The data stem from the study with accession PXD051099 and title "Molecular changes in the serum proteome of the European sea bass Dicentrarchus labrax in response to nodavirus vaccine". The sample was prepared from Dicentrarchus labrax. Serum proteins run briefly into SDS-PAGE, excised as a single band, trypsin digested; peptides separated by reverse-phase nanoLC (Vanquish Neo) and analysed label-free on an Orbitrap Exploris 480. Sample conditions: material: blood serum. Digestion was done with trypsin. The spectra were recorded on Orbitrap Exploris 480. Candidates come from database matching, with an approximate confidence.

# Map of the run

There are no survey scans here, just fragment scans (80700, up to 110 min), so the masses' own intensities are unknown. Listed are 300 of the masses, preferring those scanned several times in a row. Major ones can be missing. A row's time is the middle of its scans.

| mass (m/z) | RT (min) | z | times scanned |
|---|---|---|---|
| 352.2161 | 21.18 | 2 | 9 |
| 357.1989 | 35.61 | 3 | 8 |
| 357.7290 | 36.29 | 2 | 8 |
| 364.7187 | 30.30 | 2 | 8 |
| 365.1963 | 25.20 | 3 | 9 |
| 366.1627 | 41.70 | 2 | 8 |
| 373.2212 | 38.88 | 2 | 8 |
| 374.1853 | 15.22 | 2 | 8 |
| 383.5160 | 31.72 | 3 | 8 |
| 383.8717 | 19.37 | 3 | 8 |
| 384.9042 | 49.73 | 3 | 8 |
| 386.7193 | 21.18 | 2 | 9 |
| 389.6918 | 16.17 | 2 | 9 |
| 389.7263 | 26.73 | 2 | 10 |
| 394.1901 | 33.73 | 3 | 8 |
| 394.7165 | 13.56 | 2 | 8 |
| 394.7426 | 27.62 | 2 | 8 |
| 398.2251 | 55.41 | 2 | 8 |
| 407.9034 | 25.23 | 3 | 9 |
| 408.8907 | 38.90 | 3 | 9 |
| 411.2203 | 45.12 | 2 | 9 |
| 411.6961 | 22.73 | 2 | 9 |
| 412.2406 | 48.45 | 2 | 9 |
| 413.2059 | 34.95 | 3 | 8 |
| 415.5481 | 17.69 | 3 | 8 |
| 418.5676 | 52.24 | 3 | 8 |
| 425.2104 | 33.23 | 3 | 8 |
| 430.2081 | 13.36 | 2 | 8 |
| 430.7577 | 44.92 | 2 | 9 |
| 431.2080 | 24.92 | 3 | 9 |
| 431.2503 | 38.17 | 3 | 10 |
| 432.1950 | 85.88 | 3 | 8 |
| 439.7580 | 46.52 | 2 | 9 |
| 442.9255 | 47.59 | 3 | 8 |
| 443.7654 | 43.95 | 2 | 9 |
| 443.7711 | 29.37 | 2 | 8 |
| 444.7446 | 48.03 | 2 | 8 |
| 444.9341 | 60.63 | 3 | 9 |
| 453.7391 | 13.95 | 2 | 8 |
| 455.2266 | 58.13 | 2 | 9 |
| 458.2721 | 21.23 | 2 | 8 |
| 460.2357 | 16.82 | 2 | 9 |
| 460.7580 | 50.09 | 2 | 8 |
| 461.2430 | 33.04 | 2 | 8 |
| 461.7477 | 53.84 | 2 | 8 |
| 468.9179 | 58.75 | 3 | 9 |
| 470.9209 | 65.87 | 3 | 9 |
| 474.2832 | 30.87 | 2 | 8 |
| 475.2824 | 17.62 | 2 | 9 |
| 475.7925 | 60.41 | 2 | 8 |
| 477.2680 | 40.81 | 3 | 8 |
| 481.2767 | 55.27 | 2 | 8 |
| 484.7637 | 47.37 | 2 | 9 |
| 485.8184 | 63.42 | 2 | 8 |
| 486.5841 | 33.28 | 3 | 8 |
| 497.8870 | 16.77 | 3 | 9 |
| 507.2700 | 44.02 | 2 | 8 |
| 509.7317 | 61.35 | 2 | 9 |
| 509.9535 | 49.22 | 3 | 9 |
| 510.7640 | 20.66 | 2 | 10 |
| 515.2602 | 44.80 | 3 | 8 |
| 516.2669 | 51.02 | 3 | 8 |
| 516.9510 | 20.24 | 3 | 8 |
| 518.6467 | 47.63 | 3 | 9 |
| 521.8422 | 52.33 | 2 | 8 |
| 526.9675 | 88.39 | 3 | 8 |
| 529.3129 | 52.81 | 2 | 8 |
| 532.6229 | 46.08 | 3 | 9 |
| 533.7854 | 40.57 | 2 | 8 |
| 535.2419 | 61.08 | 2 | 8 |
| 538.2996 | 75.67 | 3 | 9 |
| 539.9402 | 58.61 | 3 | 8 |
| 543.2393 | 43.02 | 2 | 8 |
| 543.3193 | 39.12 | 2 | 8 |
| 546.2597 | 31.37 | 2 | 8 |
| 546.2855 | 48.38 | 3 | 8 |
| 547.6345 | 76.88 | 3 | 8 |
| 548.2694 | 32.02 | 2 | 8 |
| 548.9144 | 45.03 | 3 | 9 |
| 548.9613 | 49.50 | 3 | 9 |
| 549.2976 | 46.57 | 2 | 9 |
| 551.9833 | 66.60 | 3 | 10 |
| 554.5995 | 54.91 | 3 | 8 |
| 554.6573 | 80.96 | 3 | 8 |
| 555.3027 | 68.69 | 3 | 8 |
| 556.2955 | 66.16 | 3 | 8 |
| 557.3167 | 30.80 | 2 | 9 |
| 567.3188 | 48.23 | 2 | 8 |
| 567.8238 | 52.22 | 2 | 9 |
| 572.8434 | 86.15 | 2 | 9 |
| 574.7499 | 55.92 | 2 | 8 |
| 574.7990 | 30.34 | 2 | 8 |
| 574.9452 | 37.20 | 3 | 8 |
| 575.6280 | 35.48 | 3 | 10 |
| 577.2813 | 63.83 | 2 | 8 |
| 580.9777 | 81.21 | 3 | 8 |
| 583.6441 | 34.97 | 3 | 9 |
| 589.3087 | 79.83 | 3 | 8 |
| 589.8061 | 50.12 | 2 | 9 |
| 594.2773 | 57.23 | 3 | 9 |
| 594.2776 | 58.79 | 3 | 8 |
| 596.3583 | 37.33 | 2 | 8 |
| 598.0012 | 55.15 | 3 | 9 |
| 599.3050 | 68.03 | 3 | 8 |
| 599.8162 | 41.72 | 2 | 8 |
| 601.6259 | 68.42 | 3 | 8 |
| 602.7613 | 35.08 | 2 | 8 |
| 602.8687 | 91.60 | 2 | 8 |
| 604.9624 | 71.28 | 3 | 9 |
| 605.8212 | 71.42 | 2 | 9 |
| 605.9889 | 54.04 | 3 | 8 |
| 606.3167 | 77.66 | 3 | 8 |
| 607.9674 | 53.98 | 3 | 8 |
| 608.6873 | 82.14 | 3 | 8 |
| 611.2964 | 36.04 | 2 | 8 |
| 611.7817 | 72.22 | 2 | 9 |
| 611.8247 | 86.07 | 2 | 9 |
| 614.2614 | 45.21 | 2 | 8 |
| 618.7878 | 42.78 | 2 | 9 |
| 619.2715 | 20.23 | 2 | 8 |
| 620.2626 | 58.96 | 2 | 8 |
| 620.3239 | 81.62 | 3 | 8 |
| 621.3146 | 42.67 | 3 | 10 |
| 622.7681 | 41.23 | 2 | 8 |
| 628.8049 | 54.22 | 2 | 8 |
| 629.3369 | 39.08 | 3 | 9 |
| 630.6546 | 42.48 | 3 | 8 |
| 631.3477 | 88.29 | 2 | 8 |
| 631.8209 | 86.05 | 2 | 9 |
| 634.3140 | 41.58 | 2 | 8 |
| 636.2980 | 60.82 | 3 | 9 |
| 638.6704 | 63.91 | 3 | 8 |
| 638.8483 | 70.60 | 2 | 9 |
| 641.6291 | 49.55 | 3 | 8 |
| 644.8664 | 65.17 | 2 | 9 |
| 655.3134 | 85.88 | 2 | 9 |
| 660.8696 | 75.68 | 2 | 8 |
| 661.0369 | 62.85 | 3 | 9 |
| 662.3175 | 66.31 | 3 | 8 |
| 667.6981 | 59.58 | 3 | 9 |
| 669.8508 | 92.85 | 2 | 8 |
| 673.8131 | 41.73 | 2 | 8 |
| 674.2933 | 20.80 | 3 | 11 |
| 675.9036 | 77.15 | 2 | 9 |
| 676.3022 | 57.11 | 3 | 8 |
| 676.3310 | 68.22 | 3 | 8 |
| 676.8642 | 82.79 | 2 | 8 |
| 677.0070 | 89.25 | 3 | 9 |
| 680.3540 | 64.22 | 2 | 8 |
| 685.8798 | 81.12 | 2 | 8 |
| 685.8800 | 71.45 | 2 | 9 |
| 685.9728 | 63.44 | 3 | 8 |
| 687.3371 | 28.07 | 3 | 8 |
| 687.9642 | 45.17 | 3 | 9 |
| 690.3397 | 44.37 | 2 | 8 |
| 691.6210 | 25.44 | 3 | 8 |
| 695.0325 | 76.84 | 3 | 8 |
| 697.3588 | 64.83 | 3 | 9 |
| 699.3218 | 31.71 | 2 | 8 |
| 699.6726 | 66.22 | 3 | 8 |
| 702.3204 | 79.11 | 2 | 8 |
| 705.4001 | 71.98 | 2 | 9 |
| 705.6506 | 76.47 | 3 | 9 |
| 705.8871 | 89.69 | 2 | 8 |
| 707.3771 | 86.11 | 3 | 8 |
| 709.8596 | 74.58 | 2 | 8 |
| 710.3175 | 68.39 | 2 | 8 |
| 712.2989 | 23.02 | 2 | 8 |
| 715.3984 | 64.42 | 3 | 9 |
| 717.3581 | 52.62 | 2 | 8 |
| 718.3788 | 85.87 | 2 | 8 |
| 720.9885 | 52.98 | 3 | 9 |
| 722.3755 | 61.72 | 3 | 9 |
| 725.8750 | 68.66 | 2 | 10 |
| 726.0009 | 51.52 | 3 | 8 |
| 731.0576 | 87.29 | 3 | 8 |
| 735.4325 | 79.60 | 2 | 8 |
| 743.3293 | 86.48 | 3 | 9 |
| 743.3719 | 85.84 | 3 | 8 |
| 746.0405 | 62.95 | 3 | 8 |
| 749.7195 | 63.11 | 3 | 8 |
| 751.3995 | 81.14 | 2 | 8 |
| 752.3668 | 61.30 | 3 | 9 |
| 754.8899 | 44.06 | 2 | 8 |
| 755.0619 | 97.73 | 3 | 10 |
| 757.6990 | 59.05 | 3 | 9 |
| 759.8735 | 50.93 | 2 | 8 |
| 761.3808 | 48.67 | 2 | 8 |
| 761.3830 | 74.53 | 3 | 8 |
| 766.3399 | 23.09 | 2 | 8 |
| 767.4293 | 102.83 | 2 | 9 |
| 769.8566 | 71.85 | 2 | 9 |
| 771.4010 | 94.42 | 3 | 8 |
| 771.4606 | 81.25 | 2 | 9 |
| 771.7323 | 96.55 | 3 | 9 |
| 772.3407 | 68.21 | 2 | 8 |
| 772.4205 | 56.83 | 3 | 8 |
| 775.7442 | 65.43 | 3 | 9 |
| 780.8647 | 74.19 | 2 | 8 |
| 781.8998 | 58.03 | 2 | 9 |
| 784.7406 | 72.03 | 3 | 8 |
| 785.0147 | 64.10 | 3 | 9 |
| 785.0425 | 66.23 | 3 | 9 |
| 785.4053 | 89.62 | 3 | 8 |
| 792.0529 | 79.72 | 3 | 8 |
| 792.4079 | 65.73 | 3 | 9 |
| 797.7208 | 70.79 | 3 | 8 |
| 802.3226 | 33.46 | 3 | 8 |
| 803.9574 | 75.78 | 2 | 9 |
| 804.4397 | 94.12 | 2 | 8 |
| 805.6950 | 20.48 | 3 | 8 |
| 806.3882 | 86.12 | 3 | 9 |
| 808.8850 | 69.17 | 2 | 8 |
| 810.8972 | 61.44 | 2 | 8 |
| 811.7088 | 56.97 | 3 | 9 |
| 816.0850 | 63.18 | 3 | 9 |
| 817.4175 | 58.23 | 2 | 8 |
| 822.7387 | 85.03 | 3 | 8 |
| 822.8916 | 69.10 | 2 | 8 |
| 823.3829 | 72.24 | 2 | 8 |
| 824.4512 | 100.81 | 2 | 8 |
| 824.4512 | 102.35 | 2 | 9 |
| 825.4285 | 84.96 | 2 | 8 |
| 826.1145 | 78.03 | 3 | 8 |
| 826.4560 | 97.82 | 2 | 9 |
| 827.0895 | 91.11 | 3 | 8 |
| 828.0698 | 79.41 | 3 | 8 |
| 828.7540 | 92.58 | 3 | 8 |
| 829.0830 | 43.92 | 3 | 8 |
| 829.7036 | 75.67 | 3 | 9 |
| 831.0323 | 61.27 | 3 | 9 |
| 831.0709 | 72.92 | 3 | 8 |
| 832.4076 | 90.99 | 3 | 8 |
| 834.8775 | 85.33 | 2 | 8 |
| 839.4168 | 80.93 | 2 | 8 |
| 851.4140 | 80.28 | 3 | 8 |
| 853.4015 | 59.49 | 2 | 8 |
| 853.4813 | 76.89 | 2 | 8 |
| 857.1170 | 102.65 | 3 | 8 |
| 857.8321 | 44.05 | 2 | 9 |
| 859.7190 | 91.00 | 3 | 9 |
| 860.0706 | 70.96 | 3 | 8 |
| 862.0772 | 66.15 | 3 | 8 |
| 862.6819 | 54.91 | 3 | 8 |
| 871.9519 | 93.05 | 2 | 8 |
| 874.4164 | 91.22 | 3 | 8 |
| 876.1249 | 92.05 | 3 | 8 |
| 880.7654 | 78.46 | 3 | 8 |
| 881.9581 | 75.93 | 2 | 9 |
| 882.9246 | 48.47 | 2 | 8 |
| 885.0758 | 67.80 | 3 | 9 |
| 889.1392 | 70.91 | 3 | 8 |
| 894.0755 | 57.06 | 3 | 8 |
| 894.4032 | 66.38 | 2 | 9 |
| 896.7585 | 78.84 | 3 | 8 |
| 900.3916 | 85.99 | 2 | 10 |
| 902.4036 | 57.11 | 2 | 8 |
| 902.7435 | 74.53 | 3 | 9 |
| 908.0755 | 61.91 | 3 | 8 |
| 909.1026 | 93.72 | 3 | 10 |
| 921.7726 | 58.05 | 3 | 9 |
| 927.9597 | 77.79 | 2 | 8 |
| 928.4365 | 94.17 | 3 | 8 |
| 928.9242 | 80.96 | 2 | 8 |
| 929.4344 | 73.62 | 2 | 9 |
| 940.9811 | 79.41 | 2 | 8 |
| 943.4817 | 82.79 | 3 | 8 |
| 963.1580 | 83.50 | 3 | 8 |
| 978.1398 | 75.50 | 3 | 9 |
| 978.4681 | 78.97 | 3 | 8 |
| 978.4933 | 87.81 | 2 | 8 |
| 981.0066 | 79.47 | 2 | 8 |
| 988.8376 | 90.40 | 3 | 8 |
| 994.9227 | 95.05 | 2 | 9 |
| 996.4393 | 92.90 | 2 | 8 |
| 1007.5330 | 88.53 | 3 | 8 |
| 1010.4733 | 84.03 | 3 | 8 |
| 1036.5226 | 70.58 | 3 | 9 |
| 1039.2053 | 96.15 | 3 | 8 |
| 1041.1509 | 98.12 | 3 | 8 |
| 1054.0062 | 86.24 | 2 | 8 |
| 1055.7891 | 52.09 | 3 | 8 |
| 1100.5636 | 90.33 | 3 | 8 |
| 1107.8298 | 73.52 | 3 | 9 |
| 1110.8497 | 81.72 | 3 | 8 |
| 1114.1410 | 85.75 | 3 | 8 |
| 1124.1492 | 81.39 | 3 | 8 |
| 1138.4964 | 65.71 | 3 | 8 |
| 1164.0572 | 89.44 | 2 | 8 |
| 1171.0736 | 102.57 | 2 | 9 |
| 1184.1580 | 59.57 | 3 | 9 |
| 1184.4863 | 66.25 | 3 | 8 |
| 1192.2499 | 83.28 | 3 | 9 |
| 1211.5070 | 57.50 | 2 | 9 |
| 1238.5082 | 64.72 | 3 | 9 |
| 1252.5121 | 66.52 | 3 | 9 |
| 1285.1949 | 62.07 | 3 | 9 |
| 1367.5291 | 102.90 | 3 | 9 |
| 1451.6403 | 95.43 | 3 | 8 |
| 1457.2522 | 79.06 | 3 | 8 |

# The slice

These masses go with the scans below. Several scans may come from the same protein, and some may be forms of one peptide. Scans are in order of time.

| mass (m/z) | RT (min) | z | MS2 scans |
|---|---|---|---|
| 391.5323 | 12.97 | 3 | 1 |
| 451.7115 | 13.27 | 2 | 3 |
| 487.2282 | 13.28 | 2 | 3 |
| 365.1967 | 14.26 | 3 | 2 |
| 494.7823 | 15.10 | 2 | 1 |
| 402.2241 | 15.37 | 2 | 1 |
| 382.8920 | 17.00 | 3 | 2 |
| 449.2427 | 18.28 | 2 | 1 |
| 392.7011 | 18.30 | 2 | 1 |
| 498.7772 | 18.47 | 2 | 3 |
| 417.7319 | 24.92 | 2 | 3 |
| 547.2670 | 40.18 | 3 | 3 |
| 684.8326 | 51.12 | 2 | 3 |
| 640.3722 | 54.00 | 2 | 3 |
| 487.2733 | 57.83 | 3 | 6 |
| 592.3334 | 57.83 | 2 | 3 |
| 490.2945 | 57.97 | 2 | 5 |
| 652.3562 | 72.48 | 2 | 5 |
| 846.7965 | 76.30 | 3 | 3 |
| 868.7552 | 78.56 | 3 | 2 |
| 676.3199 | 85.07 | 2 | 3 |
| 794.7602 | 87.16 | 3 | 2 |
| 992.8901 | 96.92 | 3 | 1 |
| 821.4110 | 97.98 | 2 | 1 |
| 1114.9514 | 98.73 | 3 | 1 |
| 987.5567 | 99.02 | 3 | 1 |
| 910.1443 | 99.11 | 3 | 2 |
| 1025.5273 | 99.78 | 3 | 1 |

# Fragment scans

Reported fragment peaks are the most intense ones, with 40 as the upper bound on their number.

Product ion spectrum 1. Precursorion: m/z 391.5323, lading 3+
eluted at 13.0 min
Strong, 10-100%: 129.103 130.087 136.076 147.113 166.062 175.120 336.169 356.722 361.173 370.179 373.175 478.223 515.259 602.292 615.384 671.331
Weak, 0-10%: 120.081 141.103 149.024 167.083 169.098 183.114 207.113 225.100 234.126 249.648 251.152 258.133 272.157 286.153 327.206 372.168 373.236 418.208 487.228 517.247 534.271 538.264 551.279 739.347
Best match: AKAYHSPNER [almost certain]
From: Complement component 5 (A0A8P4K0Z8)
Peak annotations:
y4	515.259
y5	602.292
y1	175.120
y6++	370.179
y6-H2O++	361.173
imm. Y	136.076
y8-H2O++	478.223
y4++	258.133
b5++	286.153
y8++	487.228
y6	739.347
int(AYH)	372.168
y3	418.208
y9++	551.279
b2-NH3	183.114

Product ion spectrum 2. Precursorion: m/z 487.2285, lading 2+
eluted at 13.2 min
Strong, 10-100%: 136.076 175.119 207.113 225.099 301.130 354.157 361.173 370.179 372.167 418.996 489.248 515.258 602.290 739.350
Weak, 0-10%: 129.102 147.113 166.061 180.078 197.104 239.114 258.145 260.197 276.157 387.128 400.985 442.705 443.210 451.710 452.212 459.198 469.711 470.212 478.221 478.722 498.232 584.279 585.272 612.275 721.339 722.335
Against scan 1, the neutral mass is about 199.13 Da lighter. Shared peaks include scan 1's y1, y4, y5, y6 and y6++. Shifted by that mass, divided by the ion's charge: scan 1's y9++ to 451.710 (y7++ here).
Best match: AYHSPNER [almost certain]
From: Complement component 5 (A0A8P4K0Z8)
Peak annotations:
y5	602.290
y4	515.258
y6++	370.179
y6-H2O++	361.173
y6	739.350
imm. Y	136.076
a2	207.113
int(HS)	225.099
b3	372.167
y1	175.119
b3-H2O	354.157
int(YH)	301.130
y7++ 13C	452.212
y7++	451.710
b4	459.198
int(HS-CO)	197.104
y6-H2O	721.339
y5-H2O	584.279
y4-NH3	498.232
p-H2O++	478.221
y7-H2O++	442.705

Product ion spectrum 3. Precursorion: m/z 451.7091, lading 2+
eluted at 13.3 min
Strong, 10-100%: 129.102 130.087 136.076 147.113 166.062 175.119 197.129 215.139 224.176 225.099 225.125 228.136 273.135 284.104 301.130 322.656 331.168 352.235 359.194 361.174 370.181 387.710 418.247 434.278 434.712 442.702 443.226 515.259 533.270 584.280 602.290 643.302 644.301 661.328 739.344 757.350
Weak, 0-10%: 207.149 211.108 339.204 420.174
Relative to scan 2, the neutral mass is about 71.04 Da lighter. Recurring here: that scan's y1, y4, y5, y6 and y6++. Moved by the same mass: scan 2's b3 to 301.130 (b2 here).
Best match: YHSPNER [highly likely]
From: Complement component 5 (A0A8P4K0Z8)
Peak annotations:
y5	602.290
b2	301.130
y4	515.259
y6++	370.181
y1	175.119
y6-H2O++	361.174
a2	273.135
y6	739.344
imm. Y	136.076
p-H2O++	442.702
y5-H2O	584.280

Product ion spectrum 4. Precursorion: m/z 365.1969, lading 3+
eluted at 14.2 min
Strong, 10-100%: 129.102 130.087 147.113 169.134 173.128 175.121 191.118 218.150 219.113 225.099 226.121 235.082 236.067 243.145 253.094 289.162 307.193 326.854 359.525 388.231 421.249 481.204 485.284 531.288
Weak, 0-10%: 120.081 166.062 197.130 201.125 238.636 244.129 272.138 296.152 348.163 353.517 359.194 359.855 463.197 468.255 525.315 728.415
Best match: DHLDKPVNR [almost certain]
From: Complement component 5 (A0A8P4K0Z8)
Peak annotations:
y4	485.284
b2	253.094
y4++	243.145
y3	388.231
y2	289.162
y8+++	326.854
a2	225.099
b4	481.204
y7++	421.249
b2-H2O	235.082
y1	175.121
p-NH3+++	359.525
int(PV-CO)	169.134
y5++	307.193
y2-NH3	272.138
y4-NH3	468.255
p-H2O+++	359.194
b5-H2O++	296.152
int(DK)	244.129
b4-H2O	463.197
int(PV)	197.130

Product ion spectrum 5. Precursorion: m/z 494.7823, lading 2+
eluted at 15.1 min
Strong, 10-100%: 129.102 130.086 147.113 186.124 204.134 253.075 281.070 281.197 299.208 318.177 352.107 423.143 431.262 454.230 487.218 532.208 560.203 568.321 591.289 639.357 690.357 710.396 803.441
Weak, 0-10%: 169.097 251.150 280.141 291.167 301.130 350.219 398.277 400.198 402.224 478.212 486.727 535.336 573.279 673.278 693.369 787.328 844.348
Best match: GKLVHYGSK [almost certain]
From: Complement component 5 (A0A8P4K0Z8)
Peak annotations:
y1-H2O	129.102
b2	186.124
y7	803.441
y5	591.289
y6	690.357
y4	454.230
y1	147.113
b3-H2O	281.197
y1-NH3	130.086
b3	299.208
int(LVH)	350.219
b2-NH3	169.097
y3	291.167
b5	535.336
b4	398.277
y7++	402.224
int(VHY)	400.198
y5-H2O	573.279

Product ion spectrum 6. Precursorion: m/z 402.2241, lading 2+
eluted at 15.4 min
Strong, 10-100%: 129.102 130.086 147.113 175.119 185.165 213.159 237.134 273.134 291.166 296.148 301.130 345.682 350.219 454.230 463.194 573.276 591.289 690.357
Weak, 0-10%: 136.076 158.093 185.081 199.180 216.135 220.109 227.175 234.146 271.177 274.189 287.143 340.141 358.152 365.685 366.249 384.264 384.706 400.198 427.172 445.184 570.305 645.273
Relative to scan 5, this peptide measures about 185.12 Da lighter. Shared peaks include that scan's y1, y3, y4, y5 and y6. Shifted by that mass: that scan's b4 to 213.159 (b2 here), b5 to 350.219 (b3 here).
Best match: LVHYGSK [almost certain]
From: Complement component 5 (A0A8P4K0Z8)
Peak annotations:
y5	591.289
a2	185.165
y5++	296.148
y4	454.230
y1-H2O	129.102
int(HY)	301.130
y6++	345.682
y6	690.357
y1	147.113
y1-NH3	130.086
y3	291.166
b3	350.219
int(HY-CO)	273.134
b2	213.159
y5-H2O	573.276
int(VH)	237.134
y2	234.146
int(HYGS)	445.184
int(HYG)	358.152
y5-H2O++	287.143
int(VHY)	400.198
imm. Y	136.076
y2-H2O	216.135
b5	570.305

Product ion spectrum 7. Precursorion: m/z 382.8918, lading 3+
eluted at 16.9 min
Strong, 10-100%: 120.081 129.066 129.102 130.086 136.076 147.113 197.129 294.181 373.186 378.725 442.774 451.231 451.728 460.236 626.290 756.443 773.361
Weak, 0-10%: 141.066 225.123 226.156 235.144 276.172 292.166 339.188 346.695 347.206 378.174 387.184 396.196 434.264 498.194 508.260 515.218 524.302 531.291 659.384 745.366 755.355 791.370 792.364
Best match: VYKPKENLR [almost certain]
From: Complement component 5 (A0A8P4K0Z8)
Peak annotations:
y6	756.443
y6++	378.725
imm. Y	136.076
y7++	442.774
y8++	524.302
a2	235.144
y4	531.291
y5	659.384
y7-NH3++	434.264

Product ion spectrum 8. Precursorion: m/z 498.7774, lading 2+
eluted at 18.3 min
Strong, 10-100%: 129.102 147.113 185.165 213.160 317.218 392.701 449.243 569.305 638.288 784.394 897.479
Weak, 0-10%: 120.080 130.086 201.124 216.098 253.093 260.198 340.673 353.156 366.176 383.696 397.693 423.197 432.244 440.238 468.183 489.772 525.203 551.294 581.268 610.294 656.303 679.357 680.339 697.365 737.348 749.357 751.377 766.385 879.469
Best match: VLSQHDGLK [almost certain]
From: Complement component 5 (A0A8P4K0Z8)
Peak annotations:
y7	784.394
a2	185.165
b2	213.160
y5	569.305
y8++	449.243
y8	897.479
y7++	392.701
y1	147.113
y3	317.218
y1-H2O	129.102
y1-NH3	130.086
int(SQHD)	468.183
y4	432.244
b6	680.339
y6	697.365
y7-H2O	766.385
y8-H2O++	440.238
int(HD)	253.093
p-H2O++	489.772
y5-H2O	551.294
int(SQH)	353.156
int(SQ)	216.098
y2	260.198
y6-H2O	679.357
y7-H2O++	383.696
int(HDGL)	423.197
b6++	340.673
int(LS)	201.124
y8-H2O	879.469

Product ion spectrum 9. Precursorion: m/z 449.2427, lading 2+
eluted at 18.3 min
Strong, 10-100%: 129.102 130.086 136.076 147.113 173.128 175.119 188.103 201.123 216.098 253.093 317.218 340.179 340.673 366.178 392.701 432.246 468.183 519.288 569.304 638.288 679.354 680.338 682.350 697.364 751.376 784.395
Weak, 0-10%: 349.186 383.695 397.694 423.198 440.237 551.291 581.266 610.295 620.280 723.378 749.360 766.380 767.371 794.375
Compared with scan 8, the neutral mass is about 99.07 Da lighter. The peaks in common include scan 8's y1, y3, y4, y5, y6, y7 and y7++. Shifted by that mass: scan 8's b6 to 581.266 (b5 here).
Best match: LSQHDGLK [almost certain]
From: Complement component 5 (A0A8P4K0Z8)
Peak annotations:
y7	784.395
y7++	392.701
y5	569.304
y1	147.113
y1-H2O	129.102
y1-NH3	130.086
a2	173.128
y6-NH3++	340.673
y3	317.218
b6	638.288
y6-NH3	680.338
y6	697.364
y4	432.246
y6-H2O++	340.179
b2	201.123
int(SQ)	216.098
int(SQHD)	468.183
y6-H2O	679.354
b7	751.376
int(HD)	253.093
int(SQ-CO)	188.103
y7-H2O	766.380
y7-H2O++	383.695
p-H2O++	440.237
int(HDGL)	423.198
b5	581.266
y5-H2O	551.291
a6	610.295
y7-NH3	767.371
a7	723.378
y6++	349.186
b6-H2O	620.280

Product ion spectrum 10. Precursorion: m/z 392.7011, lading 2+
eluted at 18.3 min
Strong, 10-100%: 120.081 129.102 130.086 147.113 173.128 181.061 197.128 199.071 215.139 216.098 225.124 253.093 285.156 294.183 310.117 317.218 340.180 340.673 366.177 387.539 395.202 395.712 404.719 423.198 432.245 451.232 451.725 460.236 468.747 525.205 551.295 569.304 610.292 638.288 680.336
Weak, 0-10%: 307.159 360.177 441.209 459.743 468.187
Relative to scan 9, the neutral mass is about 113.08 Da lighter. Shared peaks include that scan's y1, y3, y4 and y5. Shifted by that mass: scan 9's b5 to 468.187 (b4 here), b6 to 525.205 (b5 here), b7 to 638.288 (b6 here).
Best match: SQHDGLK [almost certain]
From: Complement component 5 (A0A8P4K0Z8)
Peak annotations:
y5	569.304
y1-H2O	129.102
y1	147.113
y1-NH3	130.086
y6-NH3++	340.673
y3	317.218
b2	216.098
y5++	285.156
y4	432.245
int(HD)	253.093
y6-NH3	680.336
y6-H2O++	340.180
b5	525.205
int(HDGL)	423.198
b2-NH3	199.071
b6	638.288
a6	610.292
y5-H2O	551.295
int(HDG)	310.117
b4	468.187

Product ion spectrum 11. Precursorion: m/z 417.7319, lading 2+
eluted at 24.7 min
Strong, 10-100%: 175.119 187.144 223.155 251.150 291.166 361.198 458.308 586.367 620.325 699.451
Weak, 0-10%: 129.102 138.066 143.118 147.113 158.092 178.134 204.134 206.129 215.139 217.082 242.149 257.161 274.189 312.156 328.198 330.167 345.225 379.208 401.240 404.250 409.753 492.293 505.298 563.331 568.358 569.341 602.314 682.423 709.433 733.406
Best match: TLDTLSGK [almost certain]
From: Complement component 5 (A0A8P4K0Z8)
Peak annotations:
a2	187.144
y6	620.325
y3	291.166
b2	215.139
y5	505.298
y7	733.406
y2	204.134
y6-H2O	602.314
y1-H2O	129.102
y4	404.250
b3-H2O	312.156
b3	330.167
y1	147.113

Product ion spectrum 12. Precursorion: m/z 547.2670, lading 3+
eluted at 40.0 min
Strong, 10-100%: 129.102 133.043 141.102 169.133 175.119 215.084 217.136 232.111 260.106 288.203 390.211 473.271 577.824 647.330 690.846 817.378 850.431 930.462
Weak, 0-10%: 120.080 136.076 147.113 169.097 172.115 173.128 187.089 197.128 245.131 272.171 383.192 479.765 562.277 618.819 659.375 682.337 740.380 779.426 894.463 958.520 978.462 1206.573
Best match: C[Carbamidomethyl]VSGLQTDVSFRDR [almost certain]
From: Complement component 5 (A0A8P4K0Z8)
Peak annotations:
y12++	690.846
a2	232.111
y1	175.119
y11++	647.330
y6++	390.211
a1	133.043
b2	260.106
y9++	562.277
imm. F	120.080
y13++	740.380
y12-NH3++	682.337
y8-NH3	978.462
y10++	618.819

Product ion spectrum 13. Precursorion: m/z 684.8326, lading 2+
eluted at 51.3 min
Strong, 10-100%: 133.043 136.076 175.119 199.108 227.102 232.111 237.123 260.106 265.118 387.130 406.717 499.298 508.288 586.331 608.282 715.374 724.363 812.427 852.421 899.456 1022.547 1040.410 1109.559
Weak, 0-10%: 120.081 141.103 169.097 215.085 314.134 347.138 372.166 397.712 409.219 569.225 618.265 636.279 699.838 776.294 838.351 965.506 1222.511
Best match: C[Carbamidomethyl]VSGLQTDVSFR [almost certain]
From: Complement component 5 (A0A8P4K0Z8)
Peak annotations:
a2	232.111
y10	1109.559
y7	852.421
b2	260.106
y6	724.363
y1	175.119
a1	133.043
y4	508.288
imm. F	120.081
y8	965.506
y3	409.219
b3	347.138

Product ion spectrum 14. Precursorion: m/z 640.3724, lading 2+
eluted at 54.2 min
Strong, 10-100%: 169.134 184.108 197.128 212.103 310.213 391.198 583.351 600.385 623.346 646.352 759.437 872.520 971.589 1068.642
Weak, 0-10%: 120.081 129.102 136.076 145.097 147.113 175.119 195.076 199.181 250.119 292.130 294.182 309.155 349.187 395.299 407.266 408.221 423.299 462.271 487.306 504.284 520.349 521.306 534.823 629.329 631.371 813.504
Best match: NPPVLIPSSVTR [almost certain]
From: Complement component 5 (A0A8P4K0Z8)
Peak annotations:
y6	646.352
y10	1068.642
y11++	583.351
a2	184.108
y8	872.520
y7	759.437
int(PVL)	310.213
y9	971.589
b2	212.103
int(PV)	197.128
int(PV-CO)	169.134
b4-NH3	391.198
b5-NH3	504.284
y1	175.119
b3	309.155
y4	462.271
b3-NH3	292.130
b4	408.221
p-H2O++	631.371
int(PPV)	294.182
y10++	534.823
int(PPVL)	407.266
b2-NH3	195.076
int(PPVLI)	520.349
int(PVLI)	423.299
b5	521.306
y6-NH3	629.329

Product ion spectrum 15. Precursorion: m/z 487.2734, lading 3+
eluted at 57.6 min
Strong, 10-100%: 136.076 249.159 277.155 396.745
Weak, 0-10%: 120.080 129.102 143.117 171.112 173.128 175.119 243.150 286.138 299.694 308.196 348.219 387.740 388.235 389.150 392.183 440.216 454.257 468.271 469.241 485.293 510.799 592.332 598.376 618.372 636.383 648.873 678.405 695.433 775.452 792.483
Best match: YLYIDPPLPGRR [almost certain]
From: Complement component 5 (A0A8P4K0Z8)
Peak annotations:
y7++	396.745
imm. Y	136.076
a2	249.159
b2	277.155
y10++	592.332
y6++	348.219
y1	175.119
y4	485.293
int(PPLPGR)	618.372
y6	695.433
y7	792.483
y11++	648.873
int(YID)	392.183
y9++	510.799
y8++	454.257
y7-NH3	775.452
y4++	243.150
y4-NH3	468.271
b3	440.216
y5	598.376
y6-NH3	678.405
int(PPL)	308.196
y5++	299.694

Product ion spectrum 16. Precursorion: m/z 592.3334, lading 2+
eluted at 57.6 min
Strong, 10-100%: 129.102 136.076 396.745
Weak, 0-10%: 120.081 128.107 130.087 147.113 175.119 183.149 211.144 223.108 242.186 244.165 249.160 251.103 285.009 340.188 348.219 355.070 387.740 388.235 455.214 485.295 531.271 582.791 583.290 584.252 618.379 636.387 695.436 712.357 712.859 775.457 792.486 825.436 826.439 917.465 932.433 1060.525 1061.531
Against scan 15, the neutral mass is about 276.15 Da lighter. Shared peaks include that scan's y1, y4, y6, y6++, y7 and y7++.
Best match: YIDPPLPGRR [almost certain]
From: Complement component 5 (A0A8P4K0Z8)
Peak annotations:
y7++	396.745
imm. Y	136.076
y1	175.119
y6++	348.219
a2	249.160
int(PL-CO)	183.149
y7	792.486
y4	485.295
int(PL)	211.144
y6	695.436
y7-NH3	775.457

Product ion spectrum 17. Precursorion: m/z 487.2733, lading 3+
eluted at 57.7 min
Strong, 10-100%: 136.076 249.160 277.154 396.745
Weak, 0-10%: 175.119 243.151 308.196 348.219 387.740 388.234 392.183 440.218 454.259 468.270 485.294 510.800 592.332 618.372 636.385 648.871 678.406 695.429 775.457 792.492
Same precursor as scan 15 and at about the same time. The peaks in common include scan 15's y4++, y6, y6++, y7++, y8++, y9++, y10++ and y11++.
Best match: YLYIDPPLPGRR [almost certain]
From: Complement component 5 (A0A8P4K0Z8)
Peak annotations:
y7++	396.745
imm. Y	136.076
a2	249.160
b2	277.154
y10++	592.332
y6++	348.219
y7-NH3++	388.234
y1	175.119
y4	485.294
y6	695.429
int(PPLPGR)	618.372
y11++	648.871
int(YID)	392.183
y8++	454.259
int(PPL)	308.196
y9++	510.800
y7-NH3	775.457
y4++	243.151
b3	440.218
y6-NH3	678.406
y4-NH3	468.270

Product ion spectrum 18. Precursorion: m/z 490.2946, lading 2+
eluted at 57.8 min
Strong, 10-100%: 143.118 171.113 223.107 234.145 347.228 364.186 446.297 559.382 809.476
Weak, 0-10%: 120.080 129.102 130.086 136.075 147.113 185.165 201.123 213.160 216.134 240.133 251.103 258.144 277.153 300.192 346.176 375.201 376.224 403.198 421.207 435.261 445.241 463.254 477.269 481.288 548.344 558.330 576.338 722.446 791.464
Best match: GISYLVLSK [almost certain]
From: Complement component 5 (A0A8P4K0Z8)
Peak annotations:
a2	143.118
y7	809.476
b2	171.113
int(ISY)	364.186
y3	347.228
y5	559.382
y2	234.145
int(SY-CO)	223.107
y4	446.297
int(SYLV)	463.254
int(SY)	251.103
y6	722.446
y1	147.113
y1-H2O	129.102
imm. Y	136.075
b3	258.144
int(YLV)	376.224
int(YL)	277.153
int(LV)	213.160
y2-H2O	216.134
y1-NH3	130.086
b3-H2O	240.133
int(ISY-H2O)	346.176
p-H2O++	481.288
y7-H2O	791.464
int(ISYL)	477.269
int(LV-CO)	185.165
int(IS)	201.123
b4-H2O	403.198
int(VLS)	300.192
b4	421.207

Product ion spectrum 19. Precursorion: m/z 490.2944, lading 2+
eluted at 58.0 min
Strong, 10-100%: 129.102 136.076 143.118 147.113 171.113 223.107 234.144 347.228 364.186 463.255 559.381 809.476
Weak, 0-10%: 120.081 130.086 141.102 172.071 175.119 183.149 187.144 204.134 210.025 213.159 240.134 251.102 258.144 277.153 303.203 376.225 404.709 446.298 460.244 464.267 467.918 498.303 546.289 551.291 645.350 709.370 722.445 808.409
The same precursor as scan 18 and at about the same time. The peaks in common include that scan's b3, y1, y2, y3, y4, y5, y6 and y7.
Best match: GISYLVLSK [almost certain]
From: Complement component 5 (A0A8P4K0Z8)
Peak annotations:
a2	143.118
y7	809.476
b2	171.113
int(ISY)	364.186
y3	347.228
y1-H2O	129.102
imm. Y	136.076
y2	234.144
y5	559.381
int(SY-CO)	223.107
int(SYLV)	463.255
y1	147.113
y4	446.298
int(SY)	251.102
y6	722.445
y1-NH3	130.086
b3	258.144
int(LV)	213.159
b3-H2O	240.134
int(YLV)	376.225
int(YL)	277.153

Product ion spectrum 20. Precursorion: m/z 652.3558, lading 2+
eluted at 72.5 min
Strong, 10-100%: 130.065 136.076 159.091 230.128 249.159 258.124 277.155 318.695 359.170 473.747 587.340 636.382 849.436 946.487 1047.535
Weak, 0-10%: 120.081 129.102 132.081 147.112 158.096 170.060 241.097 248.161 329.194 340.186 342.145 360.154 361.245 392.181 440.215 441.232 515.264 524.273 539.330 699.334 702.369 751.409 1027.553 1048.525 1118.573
Compared with scan 17, this peptide measures about 156.10 Da lighter. Recurring here: scan 17's b2 and b3. Shifted by that mass, divided by the ion's charge: that scan's y4 to 329.194 (y3 here), y6 to 539.330 (y5 here), y7++ to 318.695 (y6++ here).
Best match: YLYIDPPLPGR [almost certain]
From: Complement component 5 (A0A8P4K0Z8)
Peak annotations:
y6	636.382
a2	249.159
imm. Y	136.076
b2	277.155
y6++	318.695
b3	440.215
y3	329.194
y5	539.330
y9	1027.553
int(YID)	392.181
y7	751.409
Probably mixed in: WATPFDPELTK (2+), giving y1 147.112, y2 248.161, b2 258.124, b3 359.170, y3 361.245, y5 587.340, y6 702.369, y7 849.436, y8 946.487, y9 1047.535, y10 1118.573

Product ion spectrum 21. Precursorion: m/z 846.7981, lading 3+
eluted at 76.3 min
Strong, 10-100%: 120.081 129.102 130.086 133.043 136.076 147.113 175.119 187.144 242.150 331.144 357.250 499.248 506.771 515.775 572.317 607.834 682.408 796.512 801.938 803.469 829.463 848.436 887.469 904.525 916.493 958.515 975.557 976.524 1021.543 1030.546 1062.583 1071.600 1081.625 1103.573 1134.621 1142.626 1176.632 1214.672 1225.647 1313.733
Best match: RLQVGQFSNIAVYSATPSYVPIK [almost certain]
From: Complement component 5 (A0A8P4K0Z8)
Peak annotations:
imm. Y	136.076
y3	357.250
b9	1030.546
y1-H2O	129.102
imm. F	120.081
y7	803.469
b10++	572.317
y1	147.113
b11	1214.672
y11	1225.647
y10	1062.583
y19++	1021.543
b12	1313.733
int(LQ)	242.150
y8	904.525
y9-NH3	958.515
b11++	607.834
b7	829.463
y9	975.557
y1-NH3	130.086
b9++	515.775
b6	682.408
b9-H2O++	506.771
b8	916.493

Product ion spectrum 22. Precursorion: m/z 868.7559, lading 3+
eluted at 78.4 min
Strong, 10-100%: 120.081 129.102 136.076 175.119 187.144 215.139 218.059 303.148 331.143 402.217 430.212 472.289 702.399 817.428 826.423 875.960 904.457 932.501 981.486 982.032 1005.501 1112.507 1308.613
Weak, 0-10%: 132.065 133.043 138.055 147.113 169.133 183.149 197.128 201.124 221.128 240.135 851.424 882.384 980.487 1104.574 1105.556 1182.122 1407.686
Best match: FTSTDNKETLSFEVTSDMVPSIR [highly likely]
From: Complement component 5 (A0A8P4K0Z8)
Peak annotations:
imm. F	120.081
y4	472.289
y9	1005.501
y1	175.119
y8	904.457
y7	817.428
y6	702.399
y10	1104.574
a2	221.128
Probably mixed in: C[Carbamidomethyl]GLVPVMVEQYDEAK (2+), giving y1 147.113, b2 218.059, b3 331.143, b4 430.212, y7 882.384, y11 1308.613, y12 1407.686

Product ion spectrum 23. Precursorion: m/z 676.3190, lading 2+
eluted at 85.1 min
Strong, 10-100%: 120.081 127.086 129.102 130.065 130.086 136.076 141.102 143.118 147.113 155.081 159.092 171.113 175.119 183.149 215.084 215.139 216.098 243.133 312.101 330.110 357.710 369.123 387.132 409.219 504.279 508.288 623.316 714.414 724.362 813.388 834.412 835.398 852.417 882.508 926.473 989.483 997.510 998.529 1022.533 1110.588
Against scan 13, this peptide measures about 17.03 Da lighter. The peaks in common include that scan's y1, y3, y4, y6 and y7. Shifted by that mass: scan 13's b3 to 330.110.
Best match: C[Pyro-carbamidomethyl]VSGLQTDVSFR [more likely than not]
From: Complement component 5 (A0A8P4K0Z8), if the peptide is right
Peak annotations:
y7	852.417
b4-H2O	369.123
y6	724.362
b4	387.132
imm. F	120.081
y1	175.119
y4	508.288
y3	409.219
y7-NH3	835.398
b3-H2O	312.101
y5	623.316
int(GL-CO)	143.118
y7-H2O	834.412
a2	215.084
int(GL)	171.113
b3	330.110
y9	1022.533

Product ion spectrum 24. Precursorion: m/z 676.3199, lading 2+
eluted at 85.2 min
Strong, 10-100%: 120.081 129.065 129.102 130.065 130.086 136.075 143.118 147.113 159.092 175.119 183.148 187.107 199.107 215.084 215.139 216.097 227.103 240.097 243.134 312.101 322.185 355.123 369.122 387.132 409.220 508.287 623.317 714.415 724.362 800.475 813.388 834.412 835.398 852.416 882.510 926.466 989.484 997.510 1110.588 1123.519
Against scan 13, this peptide measures about 17.03 Da lighter. The peaks in common include scan 13's y1, y3, y4, y6 and y7.
Best match: C[Pyro-carbamidomethyl]VSGLQTDVSFR [more likely than not]
From: Complement component 5 (A0A8P4K0Z8), if the peptide is right
Peak annotations:
y7	852.416
y6	724.362
b4-H2O	369.122
imm. F	120.081
b4	387.132
y1	175.119
y4	508.287
b3-H2O	312.101
y7-NH3	835.398
y3	409.220
y5	623.317
y7-H2O	834.412
int(VS)	187.107
a2	215.084
y2	322.185

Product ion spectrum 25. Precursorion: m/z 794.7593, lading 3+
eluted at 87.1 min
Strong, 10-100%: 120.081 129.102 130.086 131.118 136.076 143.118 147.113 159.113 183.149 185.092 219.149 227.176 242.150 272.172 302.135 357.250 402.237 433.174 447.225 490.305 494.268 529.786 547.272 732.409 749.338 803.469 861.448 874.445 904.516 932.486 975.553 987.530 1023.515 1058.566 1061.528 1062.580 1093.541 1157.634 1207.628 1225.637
Relative to scan 21, this peptide measures about 156.12 Da lighter. Recurring here: that scan's y1, y3, y7, y8, y9 and y10. Moved by the same mass: scan 21's b9 to 874.445 (b8 here), b11 to 1058.566 (b10 here), b12 to 1157.634 (b11 here).
Best match: LQVGQFSNIAVYSATPSYVPIK [almost certain]
From: Complement component 5 (A0A8P4K0Z8)
Peak annotations:
imm. Y	136.076
y3	357.250
y7	803.469
b2	242.150
imm. F	120.081
y1	147.113
b8	874.445
y1-H2O	129.102
y10	1062.580
y8	904.516
b10	1058.566
y9	975.553
b9	987.530
b11	1157.634
y1-NH3	130.086
y7++	402.237
int(PS)	185.092
y11-H2O	1207.628
int(PSYV)	447.225
Probably mixed in: FVSPLYTTNMAVEAEGNAPVFK (3+), giving y4 490.305, y7 732.409, y8 861.448, y9 932.486, b9 1023.515, y10 1061.528

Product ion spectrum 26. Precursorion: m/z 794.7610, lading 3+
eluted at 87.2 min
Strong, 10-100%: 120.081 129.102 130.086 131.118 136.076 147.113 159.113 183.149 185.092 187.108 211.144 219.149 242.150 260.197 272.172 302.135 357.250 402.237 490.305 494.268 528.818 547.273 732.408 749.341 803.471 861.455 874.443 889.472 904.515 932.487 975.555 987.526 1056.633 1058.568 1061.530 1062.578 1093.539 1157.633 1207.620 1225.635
The same precursor as scan 25 and at about the same time. Shared peaks include scan 25's b11, y1, y3, y7, y7++, y8, y9 and y10.
Best match: LQVGQFSNIAVYSATPSYVPIK [almost certain]
From: Complement component 5 (A0A8P4K0Z8)
Peak annotations:
imm. Y	136.076
y3	357.250
y1-H2O	129.102
y7	803.471
b2	242.150
imm. F	120.081
y1	147.113
b8	874.443
y8	904.515
b10	1058.568
y10	1062.578
y1-NH3	130.086
y2	260.197
y9	975.555
b9	987.526
int(PI-CO)	183.149
b11	1157.633
y7++	402.237
int(PS)	185.092
int(PI)	211.144
Probably mixed in: FVSPLYTTNMAVEAEGNAPVFK (3+), giving y4 490.305, y7 732.408, y9 932.487, y10 1061.530

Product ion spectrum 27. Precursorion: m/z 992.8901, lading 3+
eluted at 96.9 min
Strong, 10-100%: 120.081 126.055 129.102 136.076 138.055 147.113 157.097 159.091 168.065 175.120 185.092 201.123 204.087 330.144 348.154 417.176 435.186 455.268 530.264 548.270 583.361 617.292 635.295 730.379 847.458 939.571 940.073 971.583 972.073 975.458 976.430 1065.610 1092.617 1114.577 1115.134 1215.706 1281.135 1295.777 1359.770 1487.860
Best match: SPYSLSLVSTPPFIKPGLPYM[Oxidation]VQVLVK [highly likely]
From: Complement component 5 (A0A8P4K0Z8)
Peak annotations:
imm. Y	136.076
y12	1359.770
y1-H2O	129.102
int(PPFIK)	583.361
b2	185.092
b5-H2O	530.264
b4-H2O	417.176
imm. F	120.081
y19++	1065.610
y20++	1115.134
y12-CH4SO	1295.777
a2	157.097
b3	348.154
y1	147.113
y9	1092.617
b4	435.186
b11-H2O	1114.577
b3-H2O	330.144
b6-H2O	617.292
b5	548.270
b7-H2O	730.379
int(SL)	201.123
y13	1487.860
int(PPFI)	455.268
b8	847.458
b6	635.295

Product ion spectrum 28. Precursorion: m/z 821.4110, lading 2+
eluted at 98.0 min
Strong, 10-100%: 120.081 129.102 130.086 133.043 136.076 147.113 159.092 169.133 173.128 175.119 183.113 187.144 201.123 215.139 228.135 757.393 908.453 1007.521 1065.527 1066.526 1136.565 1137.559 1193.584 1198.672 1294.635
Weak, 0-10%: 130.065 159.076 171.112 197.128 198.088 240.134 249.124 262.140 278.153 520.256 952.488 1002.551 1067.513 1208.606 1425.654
Best match: LSFTGEVSTTVNMQK [almost certain]
From: Complement component 5 (A0A8P4K0Z8)
Peak annotations:
imm. F	120.081
y1-H2O	129.102
y1	147.113
b2	201.123
y8	908.453
y1-NH3	130.086
y9	1007.521
y11	1193.584
b2-H2O	183.113
y10 13C	1137.559
y10	1136.565
a2	173.128
y12	1294.635
y4	520.256

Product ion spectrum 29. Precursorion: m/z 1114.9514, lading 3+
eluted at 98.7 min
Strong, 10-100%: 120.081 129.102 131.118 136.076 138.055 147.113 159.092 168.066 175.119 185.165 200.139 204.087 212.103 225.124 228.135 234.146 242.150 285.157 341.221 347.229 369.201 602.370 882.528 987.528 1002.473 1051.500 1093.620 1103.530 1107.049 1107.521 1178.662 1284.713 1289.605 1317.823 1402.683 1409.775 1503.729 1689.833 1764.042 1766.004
Compared with scan 26, this peptide measures about 960.57 Da heavier. Shared peaks include scan 26's b2, b9 and y1. Shifted by that mass, divided by the ion's charge: that scan's y3 to 1317.823 (y12 here), y7 to 1764.042 (y16 here), y7++ to 882.528 (y16++ here).
Best match: LQVGQFSNIAVYSATPSYVPIKGISYLVLSK [highly likely]
From: Complement component 5 (A0A8P4K0Z8)
Peak annotations:
b2	242.150
imm. Y	136.076
y12	1317.823
y16	1764.042
y1-H2O	129.102
imm. F	120.081
b3	341.221
y22++	1178.662
y16++	882.528
y20++	1093.620
y1	147.113
int(QV-CO)	200.139
b2-NH3	225.124
y3	347.229
y11-NH3++	602.370
int(QV)	228.135
int(QVG)	285.157
b9	987.528
y2	234.146

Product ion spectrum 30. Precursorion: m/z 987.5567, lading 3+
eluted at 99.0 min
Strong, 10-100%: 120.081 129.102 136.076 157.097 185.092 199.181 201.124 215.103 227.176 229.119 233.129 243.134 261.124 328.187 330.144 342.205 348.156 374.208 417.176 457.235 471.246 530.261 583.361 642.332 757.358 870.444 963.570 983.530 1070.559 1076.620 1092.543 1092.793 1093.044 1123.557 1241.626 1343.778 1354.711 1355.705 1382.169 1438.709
Compared with scan 27, this peptide measures about 16.00 Da lighter. The peaks in common include that scan's b2 and b3. Moved by the same mass: that scan's y9 to 1076.620, y12 to 1343.778.
Best match: SPYSLSLVSTPPFIKPGLPYMVQVLVK [about even]
From: Complement component 5 (A0A8P4K0Z8), if the peptide is right
Peak annotations:
imm. Y	136.076
y1-H2O	129.102
y12	1343.778
y17++	963.570
int(LPY)	374.208
int(PPFIK)	583.361
imm. F	120.081
a2	157.097
b3	348.156
b2	185.092
y9	1076.620
b5-H2O	530.261
b4-H2O	417.176
b3-H2O	330.144

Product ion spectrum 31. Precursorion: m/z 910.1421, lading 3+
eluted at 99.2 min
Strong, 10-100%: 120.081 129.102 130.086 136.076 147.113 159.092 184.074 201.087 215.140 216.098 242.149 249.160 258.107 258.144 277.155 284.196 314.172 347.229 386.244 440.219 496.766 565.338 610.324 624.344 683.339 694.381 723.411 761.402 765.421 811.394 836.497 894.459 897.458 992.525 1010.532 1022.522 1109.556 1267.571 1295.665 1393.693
Best match: YLYIAVLLQEEGGGISQEAEFATVK [almost certain]
From: Complement component 5 (A0A8P4K0Z8)
Peak annotations:
imm. Y	136.076
y10	1109.556
y1-H2O	129.102
imm. F	120.081
a2	249.160
b3	440.219
y1	147.113
b2	277.155
y8	894.459
y7	765.421
int(EA)	201.087
y14	1393.693
b6	723.411
y1-NH3	130.086
y6	694.381
y9	1022.522
y3	347.229
b7	836.497
y5	565.338
int(SQ)	216.098
int(LQ)	242.149
b5	624.344
Probably mixed in: C[Carbamidomethyl]PPAVIGTTLVEQVFNEDPMFKPAA (3+), giving y3 258.144, y4 386.244, y7 761.402, b9 897.458, b10 1010.532

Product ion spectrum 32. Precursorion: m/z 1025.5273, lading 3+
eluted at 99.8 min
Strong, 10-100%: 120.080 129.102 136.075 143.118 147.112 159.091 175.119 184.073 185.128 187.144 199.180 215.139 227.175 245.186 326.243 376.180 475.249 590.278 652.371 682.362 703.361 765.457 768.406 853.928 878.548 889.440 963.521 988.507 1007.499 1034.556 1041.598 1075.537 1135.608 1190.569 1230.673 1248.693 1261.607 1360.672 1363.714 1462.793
Best match: LLVYYILYGEGTSELVADSVWLDVNDK [almost certain]
From: Complement component 5 (A0A8P4K0Z8)
Peak annotations:
y7	889.440
y11	1261.607
y5	590.278
b2	227.175
imm. Y	136.075
y1-H2O	129.102
b6	765.457
y6	703.361
y10	1190.569
b5	652.371
y3	376.180
y12	1360.672
y9	1075.537
a2	199.180
imm. W	159.091
y4	475.249
b3	326.243
y1	147.112
y8	988.507
b8	1041.598

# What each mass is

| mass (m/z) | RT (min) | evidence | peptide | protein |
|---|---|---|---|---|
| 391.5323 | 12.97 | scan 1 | AKAYHSPNER | Complement component 5 (A0A8P4K0Z8) |
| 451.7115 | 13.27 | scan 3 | YHSPNER | Complement component 5 (A0A8P4K0Z8) |
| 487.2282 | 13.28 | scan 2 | AYHSPNER | Complement component 5 (A0A8P4K0Z8) |
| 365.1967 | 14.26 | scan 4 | DHLDKPVNR | Complement component 5 (A0A8P4K0Z8) |
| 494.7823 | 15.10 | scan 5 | GKLVHYGSK | Complement component 5 (A0A8P4K0Z8) |
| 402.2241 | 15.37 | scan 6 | LVHYGSK | Complement component 5 (A0A8P4K0Z8) |
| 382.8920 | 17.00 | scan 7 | VYKPKENLR | Complement component 5 (A0A8P4K0Z8) |
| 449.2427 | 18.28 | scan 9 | LSQHDGLK | Complement component 5 (A0A8P4K0Z8) |
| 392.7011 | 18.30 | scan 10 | SQHDGLK | Complement component 5 (A0A8P4K0Z8) |
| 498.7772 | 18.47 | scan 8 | VLSQHDGLK | Complement component 5 (A0A8P4K0Z8) |
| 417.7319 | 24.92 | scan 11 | TLDTLSGK | Complement component 5 (A0A8P4K0Z8) |
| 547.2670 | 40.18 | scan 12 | C[Carbamidomethyl]VSGLQTDVSFRDR | Complement component 5 (A0A8P4K0Z8) |
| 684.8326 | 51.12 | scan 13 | C[Carbamidomethyl]VSGLQTDVSFR | Complement component 5 (A0A8P4K0Z8) |
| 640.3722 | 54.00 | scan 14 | NPPVLIPSSVTR | Complement component 5 (A0A8P4K0Z8) |
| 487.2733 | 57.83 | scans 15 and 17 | YLYIDPPLPGRR | Complement component 5 (A0A8P4K0Z8) |
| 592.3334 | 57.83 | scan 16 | YIDPPLPGRR | Complement component 5 (A0A8P4K0Z8) |
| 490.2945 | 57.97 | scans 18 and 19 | GISYLVLSK | Complement component 5 (A0A8P4K0Z8) |
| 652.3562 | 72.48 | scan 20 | YLYIDPPLPGR | Complement component 5 (A0A8P4K0Z8) |
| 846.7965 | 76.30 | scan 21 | RLQVGQFSNIAVYSATPSYVPIK | Complement component 5 (A0A8P4K0Z8) |
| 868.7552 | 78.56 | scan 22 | FTSTDNKETLSFEVTSDMVPSIR | Complement component 5 (A0A8P4K0Z8) |
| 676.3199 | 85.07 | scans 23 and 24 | C[Pyro-carbamidomethyl]VSGLQTDVSFR (uncertain) | Complement component 5 (A0A8P4K0Z8), if the peptide is right |
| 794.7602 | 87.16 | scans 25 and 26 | LQVGQFSNIAVYSATPSYVPIK | Complement component 5 (A0A8P4K0Z8) |
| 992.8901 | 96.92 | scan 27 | SPYSLSLVSTPPFIKPGLPYM[Oxidation]VQVLVK | Complement component 5 (A0A8P4K0Z8) |
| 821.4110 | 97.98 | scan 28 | LSFTGEVSTTVNMQK | Complement component 5 (A0A8P4K0Z8) |
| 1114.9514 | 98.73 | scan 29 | LQVGQFSNIAVYSATPSYVPIKGISYLVLSK | Complement component 5 (A0A8P4K0Z8) |
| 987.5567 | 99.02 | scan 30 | SPYSLSLVSTPPFIKPGLPYMVQVLVK (uncertain) | Complement component 5 (A0A8P4K0Z8), if the peptide is right |
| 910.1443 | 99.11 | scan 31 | YLYIAVLLQEEGGGISQEAEFATVK | Complement component 5 (A0A8P4K0Z8) |
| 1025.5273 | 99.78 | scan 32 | LLVYYILYGEGTSELVADSVWLDVNDK | Complement component 5 (A0A8P4K0Z8) |

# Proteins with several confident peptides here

- Scans 1, 2, 3, 4, 5, 6, 7, 8, 9, 10, 11, 12, 13, 14, 15, 16, 17, 18, 19, 20, 21, 22, 25, 26, 27, 28, 29, 31 and 32: 26 peptides of Complement component 5 (A0A8P4K0Z8). These scans cover residues 316-327, 330-386, 390-425, 495-556 and 558-630 of its 1730 residues. Scans 23, 24 and 30 may belong here too.